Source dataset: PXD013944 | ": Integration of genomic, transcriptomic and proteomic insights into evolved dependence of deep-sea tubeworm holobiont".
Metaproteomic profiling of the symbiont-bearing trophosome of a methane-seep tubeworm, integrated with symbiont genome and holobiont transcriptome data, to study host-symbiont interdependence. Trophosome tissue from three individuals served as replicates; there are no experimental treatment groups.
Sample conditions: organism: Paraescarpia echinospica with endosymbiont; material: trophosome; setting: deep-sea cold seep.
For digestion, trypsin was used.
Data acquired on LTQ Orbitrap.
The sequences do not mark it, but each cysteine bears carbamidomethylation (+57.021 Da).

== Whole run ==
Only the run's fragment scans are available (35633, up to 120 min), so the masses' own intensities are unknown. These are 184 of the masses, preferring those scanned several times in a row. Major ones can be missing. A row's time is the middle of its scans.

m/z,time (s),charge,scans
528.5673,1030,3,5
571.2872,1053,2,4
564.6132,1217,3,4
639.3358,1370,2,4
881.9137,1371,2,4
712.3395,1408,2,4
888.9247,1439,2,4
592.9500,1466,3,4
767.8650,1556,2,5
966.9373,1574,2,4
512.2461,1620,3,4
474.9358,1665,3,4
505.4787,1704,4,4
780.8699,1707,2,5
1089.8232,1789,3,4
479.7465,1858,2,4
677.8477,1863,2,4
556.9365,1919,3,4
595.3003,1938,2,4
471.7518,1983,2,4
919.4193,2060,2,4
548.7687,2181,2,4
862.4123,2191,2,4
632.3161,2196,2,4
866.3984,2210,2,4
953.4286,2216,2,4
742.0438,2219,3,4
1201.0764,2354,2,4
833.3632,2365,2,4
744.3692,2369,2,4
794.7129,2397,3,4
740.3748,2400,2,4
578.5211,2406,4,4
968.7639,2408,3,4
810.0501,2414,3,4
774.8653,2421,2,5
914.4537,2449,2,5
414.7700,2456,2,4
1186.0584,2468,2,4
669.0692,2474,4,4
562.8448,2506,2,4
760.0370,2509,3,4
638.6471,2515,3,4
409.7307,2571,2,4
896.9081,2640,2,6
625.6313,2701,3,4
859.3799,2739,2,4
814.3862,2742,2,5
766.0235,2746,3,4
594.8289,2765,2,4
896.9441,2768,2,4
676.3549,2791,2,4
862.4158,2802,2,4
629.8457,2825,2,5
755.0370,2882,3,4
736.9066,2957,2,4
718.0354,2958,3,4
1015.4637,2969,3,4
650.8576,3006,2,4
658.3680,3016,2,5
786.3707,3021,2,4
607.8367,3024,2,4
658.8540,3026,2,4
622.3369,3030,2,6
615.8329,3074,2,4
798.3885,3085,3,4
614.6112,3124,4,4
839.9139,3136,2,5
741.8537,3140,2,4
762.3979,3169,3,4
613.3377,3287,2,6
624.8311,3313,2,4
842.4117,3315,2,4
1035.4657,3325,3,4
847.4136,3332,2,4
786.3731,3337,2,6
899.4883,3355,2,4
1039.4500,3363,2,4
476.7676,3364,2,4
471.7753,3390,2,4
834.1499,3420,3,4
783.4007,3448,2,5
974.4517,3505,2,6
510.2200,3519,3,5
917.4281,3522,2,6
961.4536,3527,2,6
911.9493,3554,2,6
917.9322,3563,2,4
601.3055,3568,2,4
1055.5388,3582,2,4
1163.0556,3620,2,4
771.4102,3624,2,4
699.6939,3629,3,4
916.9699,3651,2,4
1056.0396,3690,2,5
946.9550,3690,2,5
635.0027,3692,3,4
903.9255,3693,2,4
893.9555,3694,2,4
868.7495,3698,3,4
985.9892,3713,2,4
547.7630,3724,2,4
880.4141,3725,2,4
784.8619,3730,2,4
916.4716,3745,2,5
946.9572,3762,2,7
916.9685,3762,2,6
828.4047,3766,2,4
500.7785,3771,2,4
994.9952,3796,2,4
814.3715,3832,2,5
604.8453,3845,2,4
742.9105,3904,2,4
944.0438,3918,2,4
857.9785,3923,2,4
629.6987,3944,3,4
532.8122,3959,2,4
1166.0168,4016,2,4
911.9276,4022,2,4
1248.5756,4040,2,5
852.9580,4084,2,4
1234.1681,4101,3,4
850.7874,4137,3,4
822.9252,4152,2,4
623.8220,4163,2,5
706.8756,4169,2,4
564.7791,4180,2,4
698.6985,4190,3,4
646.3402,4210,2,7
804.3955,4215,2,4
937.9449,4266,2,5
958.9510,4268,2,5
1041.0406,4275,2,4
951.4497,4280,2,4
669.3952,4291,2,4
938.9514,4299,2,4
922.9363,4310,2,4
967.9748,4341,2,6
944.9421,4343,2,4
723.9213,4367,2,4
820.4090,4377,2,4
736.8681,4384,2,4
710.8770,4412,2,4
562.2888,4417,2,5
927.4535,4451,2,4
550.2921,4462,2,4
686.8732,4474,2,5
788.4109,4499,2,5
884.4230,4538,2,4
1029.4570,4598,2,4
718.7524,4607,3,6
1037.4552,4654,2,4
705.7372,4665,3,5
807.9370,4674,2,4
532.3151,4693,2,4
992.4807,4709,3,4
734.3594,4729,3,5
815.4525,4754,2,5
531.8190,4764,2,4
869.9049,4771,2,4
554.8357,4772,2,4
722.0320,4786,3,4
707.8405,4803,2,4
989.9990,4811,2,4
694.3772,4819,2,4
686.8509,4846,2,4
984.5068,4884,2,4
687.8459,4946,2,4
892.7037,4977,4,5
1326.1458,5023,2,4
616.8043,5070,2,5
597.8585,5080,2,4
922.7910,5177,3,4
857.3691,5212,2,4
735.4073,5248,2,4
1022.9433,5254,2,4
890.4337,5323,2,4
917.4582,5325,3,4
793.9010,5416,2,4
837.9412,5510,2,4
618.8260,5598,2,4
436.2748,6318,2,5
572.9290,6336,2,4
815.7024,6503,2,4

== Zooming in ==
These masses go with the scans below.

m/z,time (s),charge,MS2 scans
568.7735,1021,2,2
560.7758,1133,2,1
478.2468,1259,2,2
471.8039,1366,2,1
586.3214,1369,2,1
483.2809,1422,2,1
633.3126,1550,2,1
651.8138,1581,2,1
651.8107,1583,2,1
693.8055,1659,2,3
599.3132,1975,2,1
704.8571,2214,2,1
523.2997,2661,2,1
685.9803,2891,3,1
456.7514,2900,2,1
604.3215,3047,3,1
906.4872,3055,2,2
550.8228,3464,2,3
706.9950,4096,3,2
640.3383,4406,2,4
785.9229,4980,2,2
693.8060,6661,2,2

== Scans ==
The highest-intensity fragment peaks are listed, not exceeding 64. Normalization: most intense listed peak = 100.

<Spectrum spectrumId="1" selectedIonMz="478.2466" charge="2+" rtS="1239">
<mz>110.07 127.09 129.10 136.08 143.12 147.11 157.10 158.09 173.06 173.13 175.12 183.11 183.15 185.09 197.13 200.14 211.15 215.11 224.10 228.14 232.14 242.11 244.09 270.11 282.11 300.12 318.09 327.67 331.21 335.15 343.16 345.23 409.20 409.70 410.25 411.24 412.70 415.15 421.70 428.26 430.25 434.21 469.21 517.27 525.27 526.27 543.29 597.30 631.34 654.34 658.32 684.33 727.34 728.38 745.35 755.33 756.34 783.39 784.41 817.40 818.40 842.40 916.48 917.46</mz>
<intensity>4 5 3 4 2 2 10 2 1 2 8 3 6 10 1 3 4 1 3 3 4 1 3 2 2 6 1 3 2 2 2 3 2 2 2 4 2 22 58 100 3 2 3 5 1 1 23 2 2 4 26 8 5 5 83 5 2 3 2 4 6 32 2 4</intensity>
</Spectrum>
Assignment: IPSDDPVGR (0.99)
Explained peaks: {"internal VG-CO": 129.10, "internal VG": 157.10, "y(1)-NH3": 158.09, "y(1)": 175.12, "a(2)": 183.15, "internal PS": 185.09, "internal PV": 197.13, "b(2)": 211.15, "y(2)-NH3": 215.11, "y(2)": 232.14, "internal PSD-H2O": 282.11, "internal PSD": 300.12, "internal SDD": 318.09, "y(3)": 331.21, "y(4)-NH3": 411.24, "y(8)-H2O++": 412.70, "internal PSDD": 415.15, "y(8)++": 421.70, "y(4)": 428.26, "y(5)-NH3": 526.27, "y(5)": 543.29, "y(6)": 658.32, "y(7)-H2O": 727.34, "y(7)": 745.35, "y(8)": 842.40}

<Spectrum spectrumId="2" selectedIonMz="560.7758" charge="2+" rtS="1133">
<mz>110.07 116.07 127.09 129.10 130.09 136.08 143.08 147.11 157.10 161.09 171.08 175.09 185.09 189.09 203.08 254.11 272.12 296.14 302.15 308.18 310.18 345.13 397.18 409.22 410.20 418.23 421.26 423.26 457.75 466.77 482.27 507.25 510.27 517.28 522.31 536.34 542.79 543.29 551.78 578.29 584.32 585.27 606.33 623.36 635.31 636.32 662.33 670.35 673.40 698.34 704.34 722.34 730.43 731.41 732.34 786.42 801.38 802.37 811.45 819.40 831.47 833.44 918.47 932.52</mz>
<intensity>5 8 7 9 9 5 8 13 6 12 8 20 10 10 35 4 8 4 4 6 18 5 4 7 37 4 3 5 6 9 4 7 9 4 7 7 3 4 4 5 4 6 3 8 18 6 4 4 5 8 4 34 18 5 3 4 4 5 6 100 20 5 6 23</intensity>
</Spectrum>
Assignment: AMVPSGASTGSR (0.99)
Explained peaks: {"internal PS-CO": 157.10, "a(2)": 175.09, "internal PS": 185.09, "b(2)": 203.08, "y(9)++": 410.20, "y(5)": 507.25, "y(6)": 578.29, "y(7)": 635.31, "y(8)-H2O": 704.34, "y(8)": 722.34, "y(9)-H2O": 801.38, "b(9)": 802.37, "y(9)": 819.40}
Likely also present: STTTGHLIYK (2+), giving y(1) 147.11, b(2) 189.09, y(2) 310.18, y(3) 423.26, y(4) 536.34, y(5) 673.40, y(6) 730.43, y(7) 831.47, y(8) 932.52

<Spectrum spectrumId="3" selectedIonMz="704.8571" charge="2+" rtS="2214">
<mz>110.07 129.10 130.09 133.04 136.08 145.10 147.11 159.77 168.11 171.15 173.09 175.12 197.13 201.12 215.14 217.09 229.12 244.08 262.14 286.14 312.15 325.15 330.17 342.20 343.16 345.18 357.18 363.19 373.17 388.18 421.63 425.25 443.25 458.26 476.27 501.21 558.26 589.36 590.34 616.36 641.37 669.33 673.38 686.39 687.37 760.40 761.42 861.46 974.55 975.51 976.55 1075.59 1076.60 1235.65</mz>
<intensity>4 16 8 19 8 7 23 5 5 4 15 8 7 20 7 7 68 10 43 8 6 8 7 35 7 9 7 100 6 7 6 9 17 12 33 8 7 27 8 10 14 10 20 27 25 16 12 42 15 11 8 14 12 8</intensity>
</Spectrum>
Assignment: TACTITSGPGMALK at M+1 (0.99)
Explained peaks: {"y(1)-H2O": 129.10, "y(1)-NH3": 130.09, "imm(C(cam))": 133.04, "a(2)": 145.10, "y(1)": 147.11, "b(2)": 173.09, "y(6)": 616.36, "y(7)": 673.38, "y(8)": 760.40, "y(9)": 861.46, "y(10)": 974.55, "y(11)": 1075.59}

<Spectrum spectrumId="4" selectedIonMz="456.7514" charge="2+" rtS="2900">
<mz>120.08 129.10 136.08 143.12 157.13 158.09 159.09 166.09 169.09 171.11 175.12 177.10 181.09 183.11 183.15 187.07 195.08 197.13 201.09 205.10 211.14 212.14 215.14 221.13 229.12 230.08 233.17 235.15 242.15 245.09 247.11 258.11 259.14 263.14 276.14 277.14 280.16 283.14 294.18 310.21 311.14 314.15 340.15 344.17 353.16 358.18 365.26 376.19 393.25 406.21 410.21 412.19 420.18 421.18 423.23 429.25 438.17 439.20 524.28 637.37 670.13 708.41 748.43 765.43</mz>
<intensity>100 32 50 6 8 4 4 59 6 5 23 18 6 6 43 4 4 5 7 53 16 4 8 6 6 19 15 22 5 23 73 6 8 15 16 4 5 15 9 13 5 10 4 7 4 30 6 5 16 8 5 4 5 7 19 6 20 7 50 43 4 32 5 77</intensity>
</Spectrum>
Assignment: FGALTFTR (0.99)
Explained peaks: {"imm(F)": 120.08, "y(1)-NH3": 158.09, "y(1)": 175.12, "a(2)": 177.10, "internal LT-H2O": 197.13, "b(2)": 205.10, "internal LT": 215.14, "internal GAL": 242.15, "y(2)-NH3": 259.14, "b(3)": 276.14, "y(3)-NH3": 406.21, "y(3)": 423.23, "y(4)": 524.28, "y(5)": 637.37, "y(6)": 708.41, "y(7)": 765.43}

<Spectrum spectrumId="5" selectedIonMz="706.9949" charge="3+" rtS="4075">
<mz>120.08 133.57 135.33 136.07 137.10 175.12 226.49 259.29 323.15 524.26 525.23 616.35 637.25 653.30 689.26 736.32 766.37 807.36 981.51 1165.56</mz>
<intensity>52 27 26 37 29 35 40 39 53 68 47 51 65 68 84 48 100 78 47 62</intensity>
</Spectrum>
Assignment: HANPCGVAFGDNLLEAYDR (0.90)
Explained peaks: {"imm(F)": 120.08, "imm(Y)": 136.07, "y(1)": 175.12, "b(3)": 323.15, "y(4)": 524.26, "b(6)": 637.25, "y(5)": 653.30, "b(7)": 736.32, "y(6)": 766.37, "b(8)": 807.36, "y(10)": 1165.56}

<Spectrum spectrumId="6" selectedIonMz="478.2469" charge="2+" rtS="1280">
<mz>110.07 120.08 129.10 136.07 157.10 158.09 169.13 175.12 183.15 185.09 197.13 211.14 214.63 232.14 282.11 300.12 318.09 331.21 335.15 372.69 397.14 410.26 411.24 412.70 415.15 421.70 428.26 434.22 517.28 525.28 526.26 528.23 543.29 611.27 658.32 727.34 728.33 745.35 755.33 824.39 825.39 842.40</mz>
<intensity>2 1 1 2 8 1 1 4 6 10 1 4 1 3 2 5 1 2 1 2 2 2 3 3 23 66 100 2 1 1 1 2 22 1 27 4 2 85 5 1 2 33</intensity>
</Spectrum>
Same precursor as scan 1. The peaks in common include that scan's y(2), y(3), y(4), y(5), y(6), y(7), y(8) and y(8)++.
Assignment: IPSDDPVGR (0.99)
Explained peaks: {"internal VG-CO": 129.10, "internal VG": 157.10, "y(1)-NH3": 158.09, "internal PV-CO": 169.13, "y(1)": 175.12, "a(2)": 183.15, "internal PS": 185.09, "internal PV": 197.13, "b(2)": 211.14, "y(4)++": 214.63, "y(2)": 232.14, "internal PSD-H2O": 282.11, "internal PSD": 300.12, "internal SDD": 318.09, "y(3)": 331.21, "y(4)-NH3": 411.24, "y(8)-H2O++": 412.70, "internal PSDD": 415.15, "y(8)++": 421.70, "y(4)": 428.26, "y(5)-H2O": 525.28, "y(5)-NH3": 526.26, "b(5)": 528.23, "y(5)": 543.29, "internal PSDDPV": 611.27, "y(6)": 658.32, "y(7)-H2O": 727.34, "y(7)": 745.35, "y(8)-H2O": 824.39, "y(8)": 842.40}

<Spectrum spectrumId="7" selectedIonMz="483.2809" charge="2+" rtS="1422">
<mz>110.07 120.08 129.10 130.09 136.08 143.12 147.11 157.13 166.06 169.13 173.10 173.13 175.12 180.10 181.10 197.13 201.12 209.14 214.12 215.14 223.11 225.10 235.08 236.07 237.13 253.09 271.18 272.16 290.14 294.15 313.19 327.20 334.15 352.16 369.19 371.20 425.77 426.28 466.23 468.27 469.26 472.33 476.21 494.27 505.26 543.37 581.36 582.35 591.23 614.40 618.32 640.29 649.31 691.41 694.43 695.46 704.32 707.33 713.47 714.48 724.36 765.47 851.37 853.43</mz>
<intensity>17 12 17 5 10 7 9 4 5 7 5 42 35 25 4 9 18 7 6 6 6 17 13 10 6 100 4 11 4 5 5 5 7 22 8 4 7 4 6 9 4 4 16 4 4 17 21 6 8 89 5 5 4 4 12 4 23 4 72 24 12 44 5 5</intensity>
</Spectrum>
Assignment: DHVAAAILR (0.99)
Explained peaks: {"imm(H)": 110.07, "y(1)": 175.12, "internal HV-CO": 209.14, "internal AAA": 214.12, "a(2)": 225.10, "b(2)-H2O": 235.08, "internal HV": 237.13, "b(2)": 253.09, "y(2)-NH3": 271.18, "internal AAAI": 327.20, "b(3)-H2O": 334.15, "b(3)": 352.16, "y(8)++": 425.77, "y(4)": 472.33, "y(6)": 614.40, "y(7)": 713.47}

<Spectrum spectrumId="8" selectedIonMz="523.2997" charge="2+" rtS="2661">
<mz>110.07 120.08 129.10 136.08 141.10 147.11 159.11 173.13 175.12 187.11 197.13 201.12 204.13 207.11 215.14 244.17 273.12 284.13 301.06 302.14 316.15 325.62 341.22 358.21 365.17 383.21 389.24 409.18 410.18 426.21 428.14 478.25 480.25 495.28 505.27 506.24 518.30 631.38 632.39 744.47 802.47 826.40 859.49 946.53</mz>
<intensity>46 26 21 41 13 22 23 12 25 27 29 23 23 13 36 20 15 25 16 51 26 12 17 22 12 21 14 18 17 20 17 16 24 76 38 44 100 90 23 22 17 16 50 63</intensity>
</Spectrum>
Assignment: VSDLLGGSLGK (0.99)
Explained peaks: {"y(1)-H2O": 129.10, "y(1)": 147.11, "a(2)": 159.11, "b(2)": 187.11, "y(2)": 204.13, "b(3)-H2O": 284.13, "b(3)": 302.14, "internal LLGG": 341.22, "y(6)": 518.30, "y(7)": 631.38, "y(8)": 744.47, "y(9)": 859.49, "y(10)": 946.53}

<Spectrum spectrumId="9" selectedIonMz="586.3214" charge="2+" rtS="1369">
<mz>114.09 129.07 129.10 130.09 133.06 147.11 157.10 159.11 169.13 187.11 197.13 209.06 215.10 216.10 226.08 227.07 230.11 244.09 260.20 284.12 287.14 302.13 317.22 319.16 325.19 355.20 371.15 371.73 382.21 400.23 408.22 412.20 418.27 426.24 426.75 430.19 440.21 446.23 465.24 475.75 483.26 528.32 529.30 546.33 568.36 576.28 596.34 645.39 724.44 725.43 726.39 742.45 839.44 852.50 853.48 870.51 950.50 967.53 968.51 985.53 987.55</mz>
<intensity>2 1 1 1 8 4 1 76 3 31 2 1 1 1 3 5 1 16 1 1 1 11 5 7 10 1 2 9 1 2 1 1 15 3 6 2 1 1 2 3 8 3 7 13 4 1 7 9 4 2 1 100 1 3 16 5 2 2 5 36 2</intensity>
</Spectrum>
Assignment: SVDQPVQTGIK (0.99)
Explained peaks: {"y(1)-H2O": 129.10, "y(1)-NH3": 130.09, "y(1)": 147.11, "a(2)": 159.11, "internal PV-CO": 169.13, "b(2)": 187.11, "internal PV": 197.13, "internal VD": 215.10, "internal DQ-CO": 216.10, "internal QT": 230.11, "internal DQ": 244.09, "y(2)": 260.20, "b(3)-H2O": 284.12, "internal QTG": 287.14, "b(3)": 302.13, "y(3)": 317.22, "internal QPV": 325.19, "y(7)++": 371.73, "y(4)": 418.27, "internal PVQT": 426.24, "y(8)-H2O++": 426.75, "b(4)": 430.19, "internal PVQTG": 483.26, "y(5)-NH3": 529.30, "y(5)": 546.33, "internal PVQTGI": 596.34, "y(6)": 645.39, "y(7)-H2O": 724.44, "y(7)-NH3": 725.43, "y(7)": 742.45, "y(8)-H2O": 852.50, "y(8)-NH3": 853.48, "y(8)": 870.51, "y(9)-H2O": 967.53, "y(9)-NH3": 968.51, "y(9)": 985.53}

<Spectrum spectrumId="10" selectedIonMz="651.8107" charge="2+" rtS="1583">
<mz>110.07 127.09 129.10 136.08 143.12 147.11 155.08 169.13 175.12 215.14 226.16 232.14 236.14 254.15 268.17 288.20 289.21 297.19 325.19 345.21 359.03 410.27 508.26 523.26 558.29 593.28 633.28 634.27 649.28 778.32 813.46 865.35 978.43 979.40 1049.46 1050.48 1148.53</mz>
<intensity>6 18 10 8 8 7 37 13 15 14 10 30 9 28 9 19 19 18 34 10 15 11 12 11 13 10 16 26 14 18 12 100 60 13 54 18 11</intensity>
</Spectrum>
Assignment: GPVAISECAADGR (0.99)
Explained peaks: {"a(2)": 127.09, "b(2)": 155.08, "y(1)": 175.12, "a(3)": 226.16, "y(2)": 232.14, "b(3)-H2O": 236.14, "b(3)": 254.15, "internal PVA": 268.17, "a(4)": 297.19, "b(4)": 325.19, "y(6)": 649.28, "y(7)": 778.32, "y(8)": 865.35, "y(9)": 978.43, "y(10)": 1049.46, "y(11)": 1148.53}

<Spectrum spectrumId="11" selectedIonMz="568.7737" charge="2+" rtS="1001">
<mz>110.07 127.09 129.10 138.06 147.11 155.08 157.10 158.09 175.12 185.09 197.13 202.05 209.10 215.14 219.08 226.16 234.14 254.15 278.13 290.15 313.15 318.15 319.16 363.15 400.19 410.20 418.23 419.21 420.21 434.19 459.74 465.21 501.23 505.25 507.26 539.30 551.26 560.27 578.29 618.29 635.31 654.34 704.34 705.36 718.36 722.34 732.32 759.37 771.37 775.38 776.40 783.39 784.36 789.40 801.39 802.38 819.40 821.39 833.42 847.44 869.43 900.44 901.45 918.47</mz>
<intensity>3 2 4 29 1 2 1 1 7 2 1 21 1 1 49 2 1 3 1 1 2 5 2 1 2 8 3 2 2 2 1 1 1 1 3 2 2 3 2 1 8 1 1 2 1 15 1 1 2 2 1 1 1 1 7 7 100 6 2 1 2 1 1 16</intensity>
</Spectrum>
Compared with scan 2, the neutral mass is about 16.00 Da heavier. Recurring here: that scan's y(5), y(6), y(7), y(8), y(9) and y(9)++. Moved by the same mass: scan 2's b(2) to 219.08.
Assignment: AM[Oxidation]VPSGASTGSR (0.99)
Explained peaks: {"b(2)-CH4SO": 155.08, "internal PS-CO": 157.10, "y(1)-NH3": 158.09, "y(1)": 175.12, "internal PS": 185.09, "internal VP": 197.13, "b(2)": 219.08, "a(3)": 290.15, "internal PSGA": 313.15, "b(3)": 318.15, "y(9)++": 410.20, "y(10)++": 459.74, "internal PSGAST": 501.23, "y(5)": 507.26, "y(6)": 578.29, "y(7)": 635.31, "y(8)": 722.34, "y(9)-H2O": 801.39, "y(9)-NH3": 802.38, "y(9)": 819.40, "y(10)-NH3": 901.45, "y(10)": 918.47}

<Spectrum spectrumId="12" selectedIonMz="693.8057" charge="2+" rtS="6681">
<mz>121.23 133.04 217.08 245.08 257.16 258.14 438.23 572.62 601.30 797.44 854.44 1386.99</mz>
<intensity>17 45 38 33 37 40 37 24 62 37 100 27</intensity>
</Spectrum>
Assignment: DECQGPVYYQK (0.90)
Explained peaks: {"imm(C(cam))": 133.04, "a(2)": 217.08, "b(2)": 245.08, "y(2)-H2O": 257.16, "y(2)-NH3": 258.14, "y(3)": 438.23, "y(4)": 601.30, "y(7)": 854.44}

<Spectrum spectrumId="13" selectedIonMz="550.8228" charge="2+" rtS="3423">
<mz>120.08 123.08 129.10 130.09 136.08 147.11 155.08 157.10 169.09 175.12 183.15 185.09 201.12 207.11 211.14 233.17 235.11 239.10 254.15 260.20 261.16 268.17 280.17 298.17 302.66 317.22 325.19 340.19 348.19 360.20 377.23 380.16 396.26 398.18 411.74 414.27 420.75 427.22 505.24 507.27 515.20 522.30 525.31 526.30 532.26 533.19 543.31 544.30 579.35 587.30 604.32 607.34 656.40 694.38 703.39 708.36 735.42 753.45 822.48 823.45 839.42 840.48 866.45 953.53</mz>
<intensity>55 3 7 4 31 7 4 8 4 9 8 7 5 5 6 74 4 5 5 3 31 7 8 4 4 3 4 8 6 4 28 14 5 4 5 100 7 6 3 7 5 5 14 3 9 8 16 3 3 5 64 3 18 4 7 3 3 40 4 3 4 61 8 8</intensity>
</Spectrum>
Assignment: FLSPLEPGLK (0.99)
Explained peaks: {"imm(F)": 120.08, "y(1)-H2O": 129.10, "y(1)-NH3": 130.09, "y(1)": 147.11, "internal PG": 155.08, "internal SP-CO": 157.10, "internal PL-CO": 183.15, "internal SP": 185.09, "internal LS": 201.12, "internal PL": 211.14, "a(2)": 233.17, "y(2)": 260.20, "b(2)": 261.16, "internal PGL": 268.17, "internal LSP-H2O": 280.17, "internal LSP": 298.17, "y(3)": 317.22, "internal PLE": 340.19, "b(3)": 348.19, "y(7)++": 377.23, "y(4)-H2O": 396.26, "y(8)-H2O++": 411.74, "y(4)": 414.27, "y(8)++": 420.75, "internal SPLE": 427.22, "y(5)-H2O": 525.31, "y(5)": 543.31, "y(6)": 656.40, "y(7)": 753.45, "y(8)-NH3": 823.45, "y(8)": 840.48}

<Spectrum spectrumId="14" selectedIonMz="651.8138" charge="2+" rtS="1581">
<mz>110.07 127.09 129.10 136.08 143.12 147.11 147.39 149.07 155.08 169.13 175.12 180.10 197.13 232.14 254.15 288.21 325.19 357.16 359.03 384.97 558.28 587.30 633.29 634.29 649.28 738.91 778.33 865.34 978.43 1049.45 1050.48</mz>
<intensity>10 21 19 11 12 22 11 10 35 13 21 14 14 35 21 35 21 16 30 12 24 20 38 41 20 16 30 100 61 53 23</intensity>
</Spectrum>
Same precursor as scan 10 and at about the same time. The peaks in common include that scan's b(3), b(4), y(1), y(2), y(6), y(8), y(9) and y(10).
Assignment: GPVAISECAADGR (0.99)
Explained peaks: {"a(2)": 127.09, "b(2)": 155.08, "internal PV-CO": 169.13, "y(1)": 175.12, "internal PV": 197.13, "y(2)": 232.14, "b(3)": 254.15, "b(4)": 325.19, "y(6)": 649.28, "y(8)": 865.34, "y(9)": 978.43, "y(10)": 1049.45}

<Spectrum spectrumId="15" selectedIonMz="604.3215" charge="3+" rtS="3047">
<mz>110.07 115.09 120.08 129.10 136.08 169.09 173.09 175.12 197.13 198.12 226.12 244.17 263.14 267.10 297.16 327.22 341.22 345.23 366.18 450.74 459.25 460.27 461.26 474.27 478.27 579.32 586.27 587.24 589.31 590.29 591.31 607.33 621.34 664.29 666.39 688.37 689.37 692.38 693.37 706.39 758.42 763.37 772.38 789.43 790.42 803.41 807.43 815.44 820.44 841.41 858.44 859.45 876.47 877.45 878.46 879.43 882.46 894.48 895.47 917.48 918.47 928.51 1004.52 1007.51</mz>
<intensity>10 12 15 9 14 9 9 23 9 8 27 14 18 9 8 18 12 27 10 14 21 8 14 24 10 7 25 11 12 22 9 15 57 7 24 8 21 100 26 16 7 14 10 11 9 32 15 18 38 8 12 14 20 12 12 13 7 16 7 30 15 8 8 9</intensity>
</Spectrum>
Assignment: QLVHEVTSPQAFEGLR (0.99)
Explained peaks: {"imm(H)": 110.07, "imm(F)": 120.08, "y(1)": 175.12, "internal PQ-CO": 198.12, "internal PQ": 226.12, "internal PQA": 297.16, "y(3)-H2O": 327.22, "b(3)": 341.22, "y(3)": 345.23, "internal VHE": 366.18, "y(8)-NH3++": 450.74, "y(8)++": 459.25, "b(4)-H2O": 460.27, "b(4)-NH3": 461.26, "y(4)": 474.27, "b(4)": 478.27, "b(5)-H2O": 589.31, "b(5)-NH3": 590.29, "b(5)": 607.33, "y(5)": 621.34, "b(6)-H2O": 688.37, "b(6)-NH3": 689.37, "y(6)": 692.38, "b(6)": 706.39, "b(7)-H2O": 789.43, "b(7)-NH3": 790.42, "y(7)-NH3": 803.41, "b(7)": 807.43, "y(7)": 820.44, "b(8)-H2O": 876.47, "b(8)-NH3": 877.45, "b(8)": 894.48, "y(8)": 917.48, "y(9)": 1004.52}

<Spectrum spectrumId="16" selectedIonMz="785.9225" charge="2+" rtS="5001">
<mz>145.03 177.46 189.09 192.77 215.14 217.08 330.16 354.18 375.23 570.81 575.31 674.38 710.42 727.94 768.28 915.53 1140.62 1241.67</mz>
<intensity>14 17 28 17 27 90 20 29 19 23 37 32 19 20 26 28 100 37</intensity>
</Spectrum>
Assignment: SEITPQQIVAELDK (0.90)
Explained peaks: {"a(2)": 189.09, "internal IT": 215.14, "b(2)": 217.08, "b(3)": 330.16, "y(10)++": 570.81, "y(5)": 575.31, "y(6)": 674.38, "y(8)": 915.53, "y(10)": 1140.62, "y(11)": 1241.67}

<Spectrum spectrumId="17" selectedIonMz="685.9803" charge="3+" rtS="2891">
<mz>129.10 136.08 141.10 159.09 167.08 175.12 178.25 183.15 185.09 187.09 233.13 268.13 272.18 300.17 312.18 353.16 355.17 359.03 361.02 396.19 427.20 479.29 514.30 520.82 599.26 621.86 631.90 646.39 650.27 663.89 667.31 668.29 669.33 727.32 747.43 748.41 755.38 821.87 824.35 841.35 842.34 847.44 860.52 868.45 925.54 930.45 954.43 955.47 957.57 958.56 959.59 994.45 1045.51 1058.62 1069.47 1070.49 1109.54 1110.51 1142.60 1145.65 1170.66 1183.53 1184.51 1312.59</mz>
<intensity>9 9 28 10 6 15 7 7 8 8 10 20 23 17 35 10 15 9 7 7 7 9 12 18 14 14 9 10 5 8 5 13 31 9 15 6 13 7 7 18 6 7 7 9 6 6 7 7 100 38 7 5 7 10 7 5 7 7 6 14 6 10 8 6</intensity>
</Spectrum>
Assignment: IWLDNTENDLNQGDDHR at M+1 (0.98)
Explained peaks: {"imm(W)": 159.09, "y(1)": 175.12, "a(2)": 272.18, "b(2)": 300.17, "y(2)": 312.18, "y(3)": 427.20, "y(5)": 599.26, "y(6)": 727.32, "y(7)": 841.35, "y(8)": 954.43, "y(9)": 1069.47, "y(10)": 1183.53}

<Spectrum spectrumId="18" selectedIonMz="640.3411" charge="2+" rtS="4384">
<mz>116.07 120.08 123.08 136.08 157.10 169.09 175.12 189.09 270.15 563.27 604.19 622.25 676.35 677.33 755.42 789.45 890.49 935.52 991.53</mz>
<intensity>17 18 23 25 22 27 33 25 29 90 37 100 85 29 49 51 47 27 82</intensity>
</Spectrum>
Assignment: STVTTLLGEMAR at M+1 (0.99)
Explained peaks: {"y(1)": 175.12, "b(2)": 189.09, "b(3)-H2O": 270.15, "y(5)": 563.27, "y(6)": 676.35, "y(8)": 890.49, "y(9)": 991.53}

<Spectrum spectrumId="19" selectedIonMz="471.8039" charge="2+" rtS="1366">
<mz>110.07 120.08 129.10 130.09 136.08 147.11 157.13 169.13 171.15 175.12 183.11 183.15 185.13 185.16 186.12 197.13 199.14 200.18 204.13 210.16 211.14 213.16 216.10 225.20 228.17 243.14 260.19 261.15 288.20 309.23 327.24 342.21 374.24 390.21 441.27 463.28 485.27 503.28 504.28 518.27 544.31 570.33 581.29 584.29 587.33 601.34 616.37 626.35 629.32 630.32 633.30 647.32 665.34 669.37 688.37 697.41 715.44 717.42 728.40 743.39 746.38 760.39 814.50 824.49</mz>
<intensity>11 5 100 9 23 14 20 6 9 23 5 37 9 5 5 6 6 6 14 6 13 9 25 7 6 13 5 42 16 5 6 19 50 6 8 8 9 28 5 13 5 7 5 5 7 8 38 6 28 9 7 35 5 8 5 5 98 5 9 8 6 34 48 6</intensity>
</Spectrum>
Assignment: KVVLELGGK (0.99)
Explained peaks: {"y(1)-H2O": 129.10, "y(1)-NH3": 130.09, "y(1)": 147.11, "internal VV-CO": 171.15, "y(2)-H2O": 186.12, "internal VV": 199.14, "a(2)": 200.18, "y(2)": 204.13, "b(2)-H2O": 210.16, "b(2)-NH3": 211.14, "internal VL": 213.16, "b(2)": 228.17, "y(5)-H2O++": 243.14, "y(3)": 261.15, "b(3)-H2O": 309.23, "b(3)": 327.24, "y(4)": 374.24, "y(5)-H2O": 485.27, "y(5)": 503.28, "y(6)": 616.37, "y(7)": 715.44, "y(8)": 814.50}

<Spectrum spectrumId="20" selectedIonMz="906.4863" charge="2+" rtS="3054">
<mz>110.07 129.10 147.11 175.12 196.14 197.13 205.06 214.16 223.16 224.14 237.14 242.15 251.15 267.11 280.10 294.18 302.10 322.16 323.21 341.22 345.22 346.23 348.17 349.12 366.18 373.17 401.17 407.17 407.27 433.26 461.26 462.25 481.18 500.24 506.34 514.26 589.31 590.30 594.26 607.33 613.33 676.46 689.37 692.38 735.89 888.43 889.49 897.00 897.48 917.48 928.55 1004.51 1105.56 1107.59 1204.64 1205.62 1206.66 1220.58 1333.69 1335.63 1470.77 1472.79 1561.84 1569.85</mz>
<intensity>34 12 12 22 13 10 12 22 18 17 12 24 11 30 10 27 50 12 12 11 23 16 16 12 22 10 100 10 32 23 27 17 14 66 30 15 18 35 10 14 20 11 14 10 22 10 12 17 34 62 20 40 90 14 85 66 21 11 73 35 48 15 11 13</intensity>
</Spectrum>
Assignment: QLVHEVTSPQAFEGLR at M+1 (0.90)
Explained peaks: {"imm(H)": 110.07, "y(1)": 175.12, "a(2)": 214.16, "b(2)-H2O": 224.14, "b(2)": 242.15, "b(3)": 341.22, "y(3)": 345.22, "b(4)-NH3": 461.26, "b(5)-H2O": 589.31, "b(5)-NH3": 590.30, "b(5)": 607.33, "b(6)-NH3": 689.37, "y(6)": 692.38, "y(8)": 917.48, "y(9)": 1004.51, "y(10)": 1105.56, "y(11)": 1204.64, "y(12)": 1333.69}

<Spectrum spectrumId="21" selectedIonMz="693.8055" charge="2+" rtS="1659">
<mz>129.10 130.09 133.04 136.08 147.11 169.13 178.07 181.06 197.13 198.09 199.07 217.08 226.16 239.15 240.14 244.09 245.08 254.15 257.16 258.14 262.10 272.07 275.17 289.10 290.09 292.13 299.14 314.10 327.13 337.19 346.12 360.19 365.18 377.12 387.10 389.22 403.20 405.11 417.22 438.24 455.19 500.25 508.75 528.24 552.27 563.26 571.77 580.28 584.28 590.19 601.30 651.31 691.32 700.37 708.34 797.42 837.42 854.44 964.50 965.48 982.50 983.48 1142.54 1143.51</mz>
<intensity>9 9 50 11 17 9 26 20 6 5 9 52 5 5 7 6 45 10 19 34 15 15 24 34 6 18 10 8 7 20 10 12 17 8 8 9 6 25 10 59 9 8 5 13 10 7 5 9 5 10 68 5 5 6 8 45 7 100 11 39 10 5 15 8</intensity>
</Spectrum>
Same precursor as scan 12, but 84 min earlier. Shared peaks include that scan's b(2), y(3), y(4) and y(7).
Assignment: DECQGPVYYQK (0.99)
Explained peaks: {"y(1)-H2O": 129.10, "y(1)-NH3": 130.09, "imm(C(cam))": 133.04, "imm(Y)": 136.08, "y(1)": 147.11, "internal PV-CO": 169.13, "internal PV": 197.13, "a(2)": 217.08, "b(2)": 245.08, "internal GPV": 254.15, "y(2)-H2O": 257.16, "y(2)-NH3": 258.14, "y(2)": 275.17, "internal CQ": 289.10, "internal YQ": 292.13, "internal YY-CO": 299.14, "internal YY": 327.13, "internal CQG": 346.12, "internal PVY": 360.19, "a(3)": 377.12, "b(3)-H2O": 387.10, "b(3)": 405.11, "y(3)": 438.24, "internal YYQ": 455.19, "y(9)-NH3++": 563.26, "y(9)++": 571.77, "b(5)": 590.19, "y(4)": 601.30, "internal PVYYQ": 651.31, "y(5)": 700.37, "y(6)": 797.42, "y(7)-NH3": 837.42, "y(7)": 854.44, "y(8)-NH3": 965.48, "y(8)": 982.50, "y(9)": 1142.54}

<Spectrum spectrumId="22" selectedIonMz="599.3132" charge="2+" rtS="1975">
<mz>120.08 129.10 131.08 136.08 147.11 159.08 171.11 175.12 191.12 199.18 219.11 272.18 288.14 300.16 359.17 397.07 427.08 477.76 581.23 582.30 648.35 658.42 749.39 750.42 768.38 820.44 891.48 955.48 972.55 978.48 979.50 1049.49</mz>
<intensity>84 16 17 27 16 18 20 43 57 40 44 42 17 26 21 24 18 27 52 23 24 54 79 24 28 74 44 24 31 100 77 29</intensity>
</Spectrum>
Assignment: FASAATCTVLR at M+1 (0.99)
Explained peaks: {"imm(F)": 120.08, "internal AS-CO": 131.08, "internal AS": 159.08, "y(1)": 175.12, "a(2)": 191.12, "b(2)": 219.11, "b(3)-H2O": 288.14, "b(4)-H2O": 359.17, "y(5)": 648.35, "y(6)": 749.39, "y(7)": 820.44, "y(8)": 891.48, "y(9)": 978.48}

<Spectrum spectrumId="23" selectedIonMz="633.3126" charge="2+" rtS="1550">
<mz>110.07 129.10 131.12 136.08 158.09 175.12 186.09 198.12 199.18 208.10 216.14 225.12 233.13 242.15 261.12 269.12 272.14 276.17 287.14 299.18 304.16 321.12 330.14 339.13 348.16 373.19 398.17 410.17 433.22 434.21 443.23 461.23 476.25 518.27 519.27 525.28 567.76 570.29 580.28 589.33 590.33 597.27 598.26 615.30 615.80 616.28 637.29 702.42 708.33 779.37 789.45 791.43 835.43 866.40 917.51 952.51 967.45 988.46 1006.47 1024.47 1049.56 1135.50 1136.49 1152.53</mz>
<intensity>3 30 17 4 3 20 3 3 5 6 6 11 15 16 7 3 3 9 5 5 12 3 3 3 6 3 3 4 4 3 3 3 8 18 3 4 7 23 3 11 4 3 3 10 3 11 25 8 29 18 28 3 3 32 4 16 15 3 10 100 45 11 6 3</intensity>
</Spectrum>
Assignment: LQGTSAAGFEER (0.99)
Explained peaks: {"y(1)-NH3": 158.09, "y(1)": 175.12, "internal QG": 186.09, "b(2)-NH3": 225.12, "b(2)": 242.15, "y(2)-NH3": 287.14, "y(2)": 304.16, "y(11)-H2O++": 567.76, "y(4)": 580.28, "y(5)": 637.29, "y(6)": 708.33, "y(7)": 779.37, "y(8)": 866.40, "y(9)": 967.45, "y(10)-H2O": 1006.47, "y(10)": 1024.47, "y(11)-NH3": 1135.50, "y(11)": 1152.53}

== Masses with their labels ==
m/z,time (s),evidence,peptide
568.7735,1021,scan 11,AM[Oxidation]VPSGASTGSR
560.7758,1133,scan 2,AMVPSGASTGSR
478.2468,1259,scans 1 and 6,IPSDDPVGR
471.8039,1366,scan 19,KVVLELGGK
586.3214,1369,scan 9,SVDQPVQTGIK
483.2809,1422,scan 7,DHVAAAILR
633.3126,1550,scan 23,LQGTSAAGFEER
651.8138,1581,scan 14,GPVAISECAADGR
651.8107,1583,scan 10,GPVAISECAADGR
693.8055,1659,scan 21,DECQGPVYYQK
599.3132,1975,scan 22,FASAATCTVLR at M+1
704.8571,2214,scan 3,TACTITSGPGMALK at M+1
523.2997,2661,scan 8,VSDLLGGSLGK
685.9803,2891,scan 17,IWLDNTENDLNQGDDHR at M+1
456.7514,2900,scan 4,FGALTFTR
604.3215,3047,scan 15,QLVHEVTSPQAFEGLR
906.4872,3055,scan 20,QLVHEVTSPQAFEGLR at M+1
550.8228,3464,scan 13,FLSPLEPGLK
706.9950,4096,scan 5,HANPCGVAFGDNLLEAYDR
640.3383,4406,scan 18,STVTTLLGEMAR at M+1
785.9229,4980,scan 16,SEITPQQIVAELDK
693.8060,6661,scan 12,DECQGPVYYQK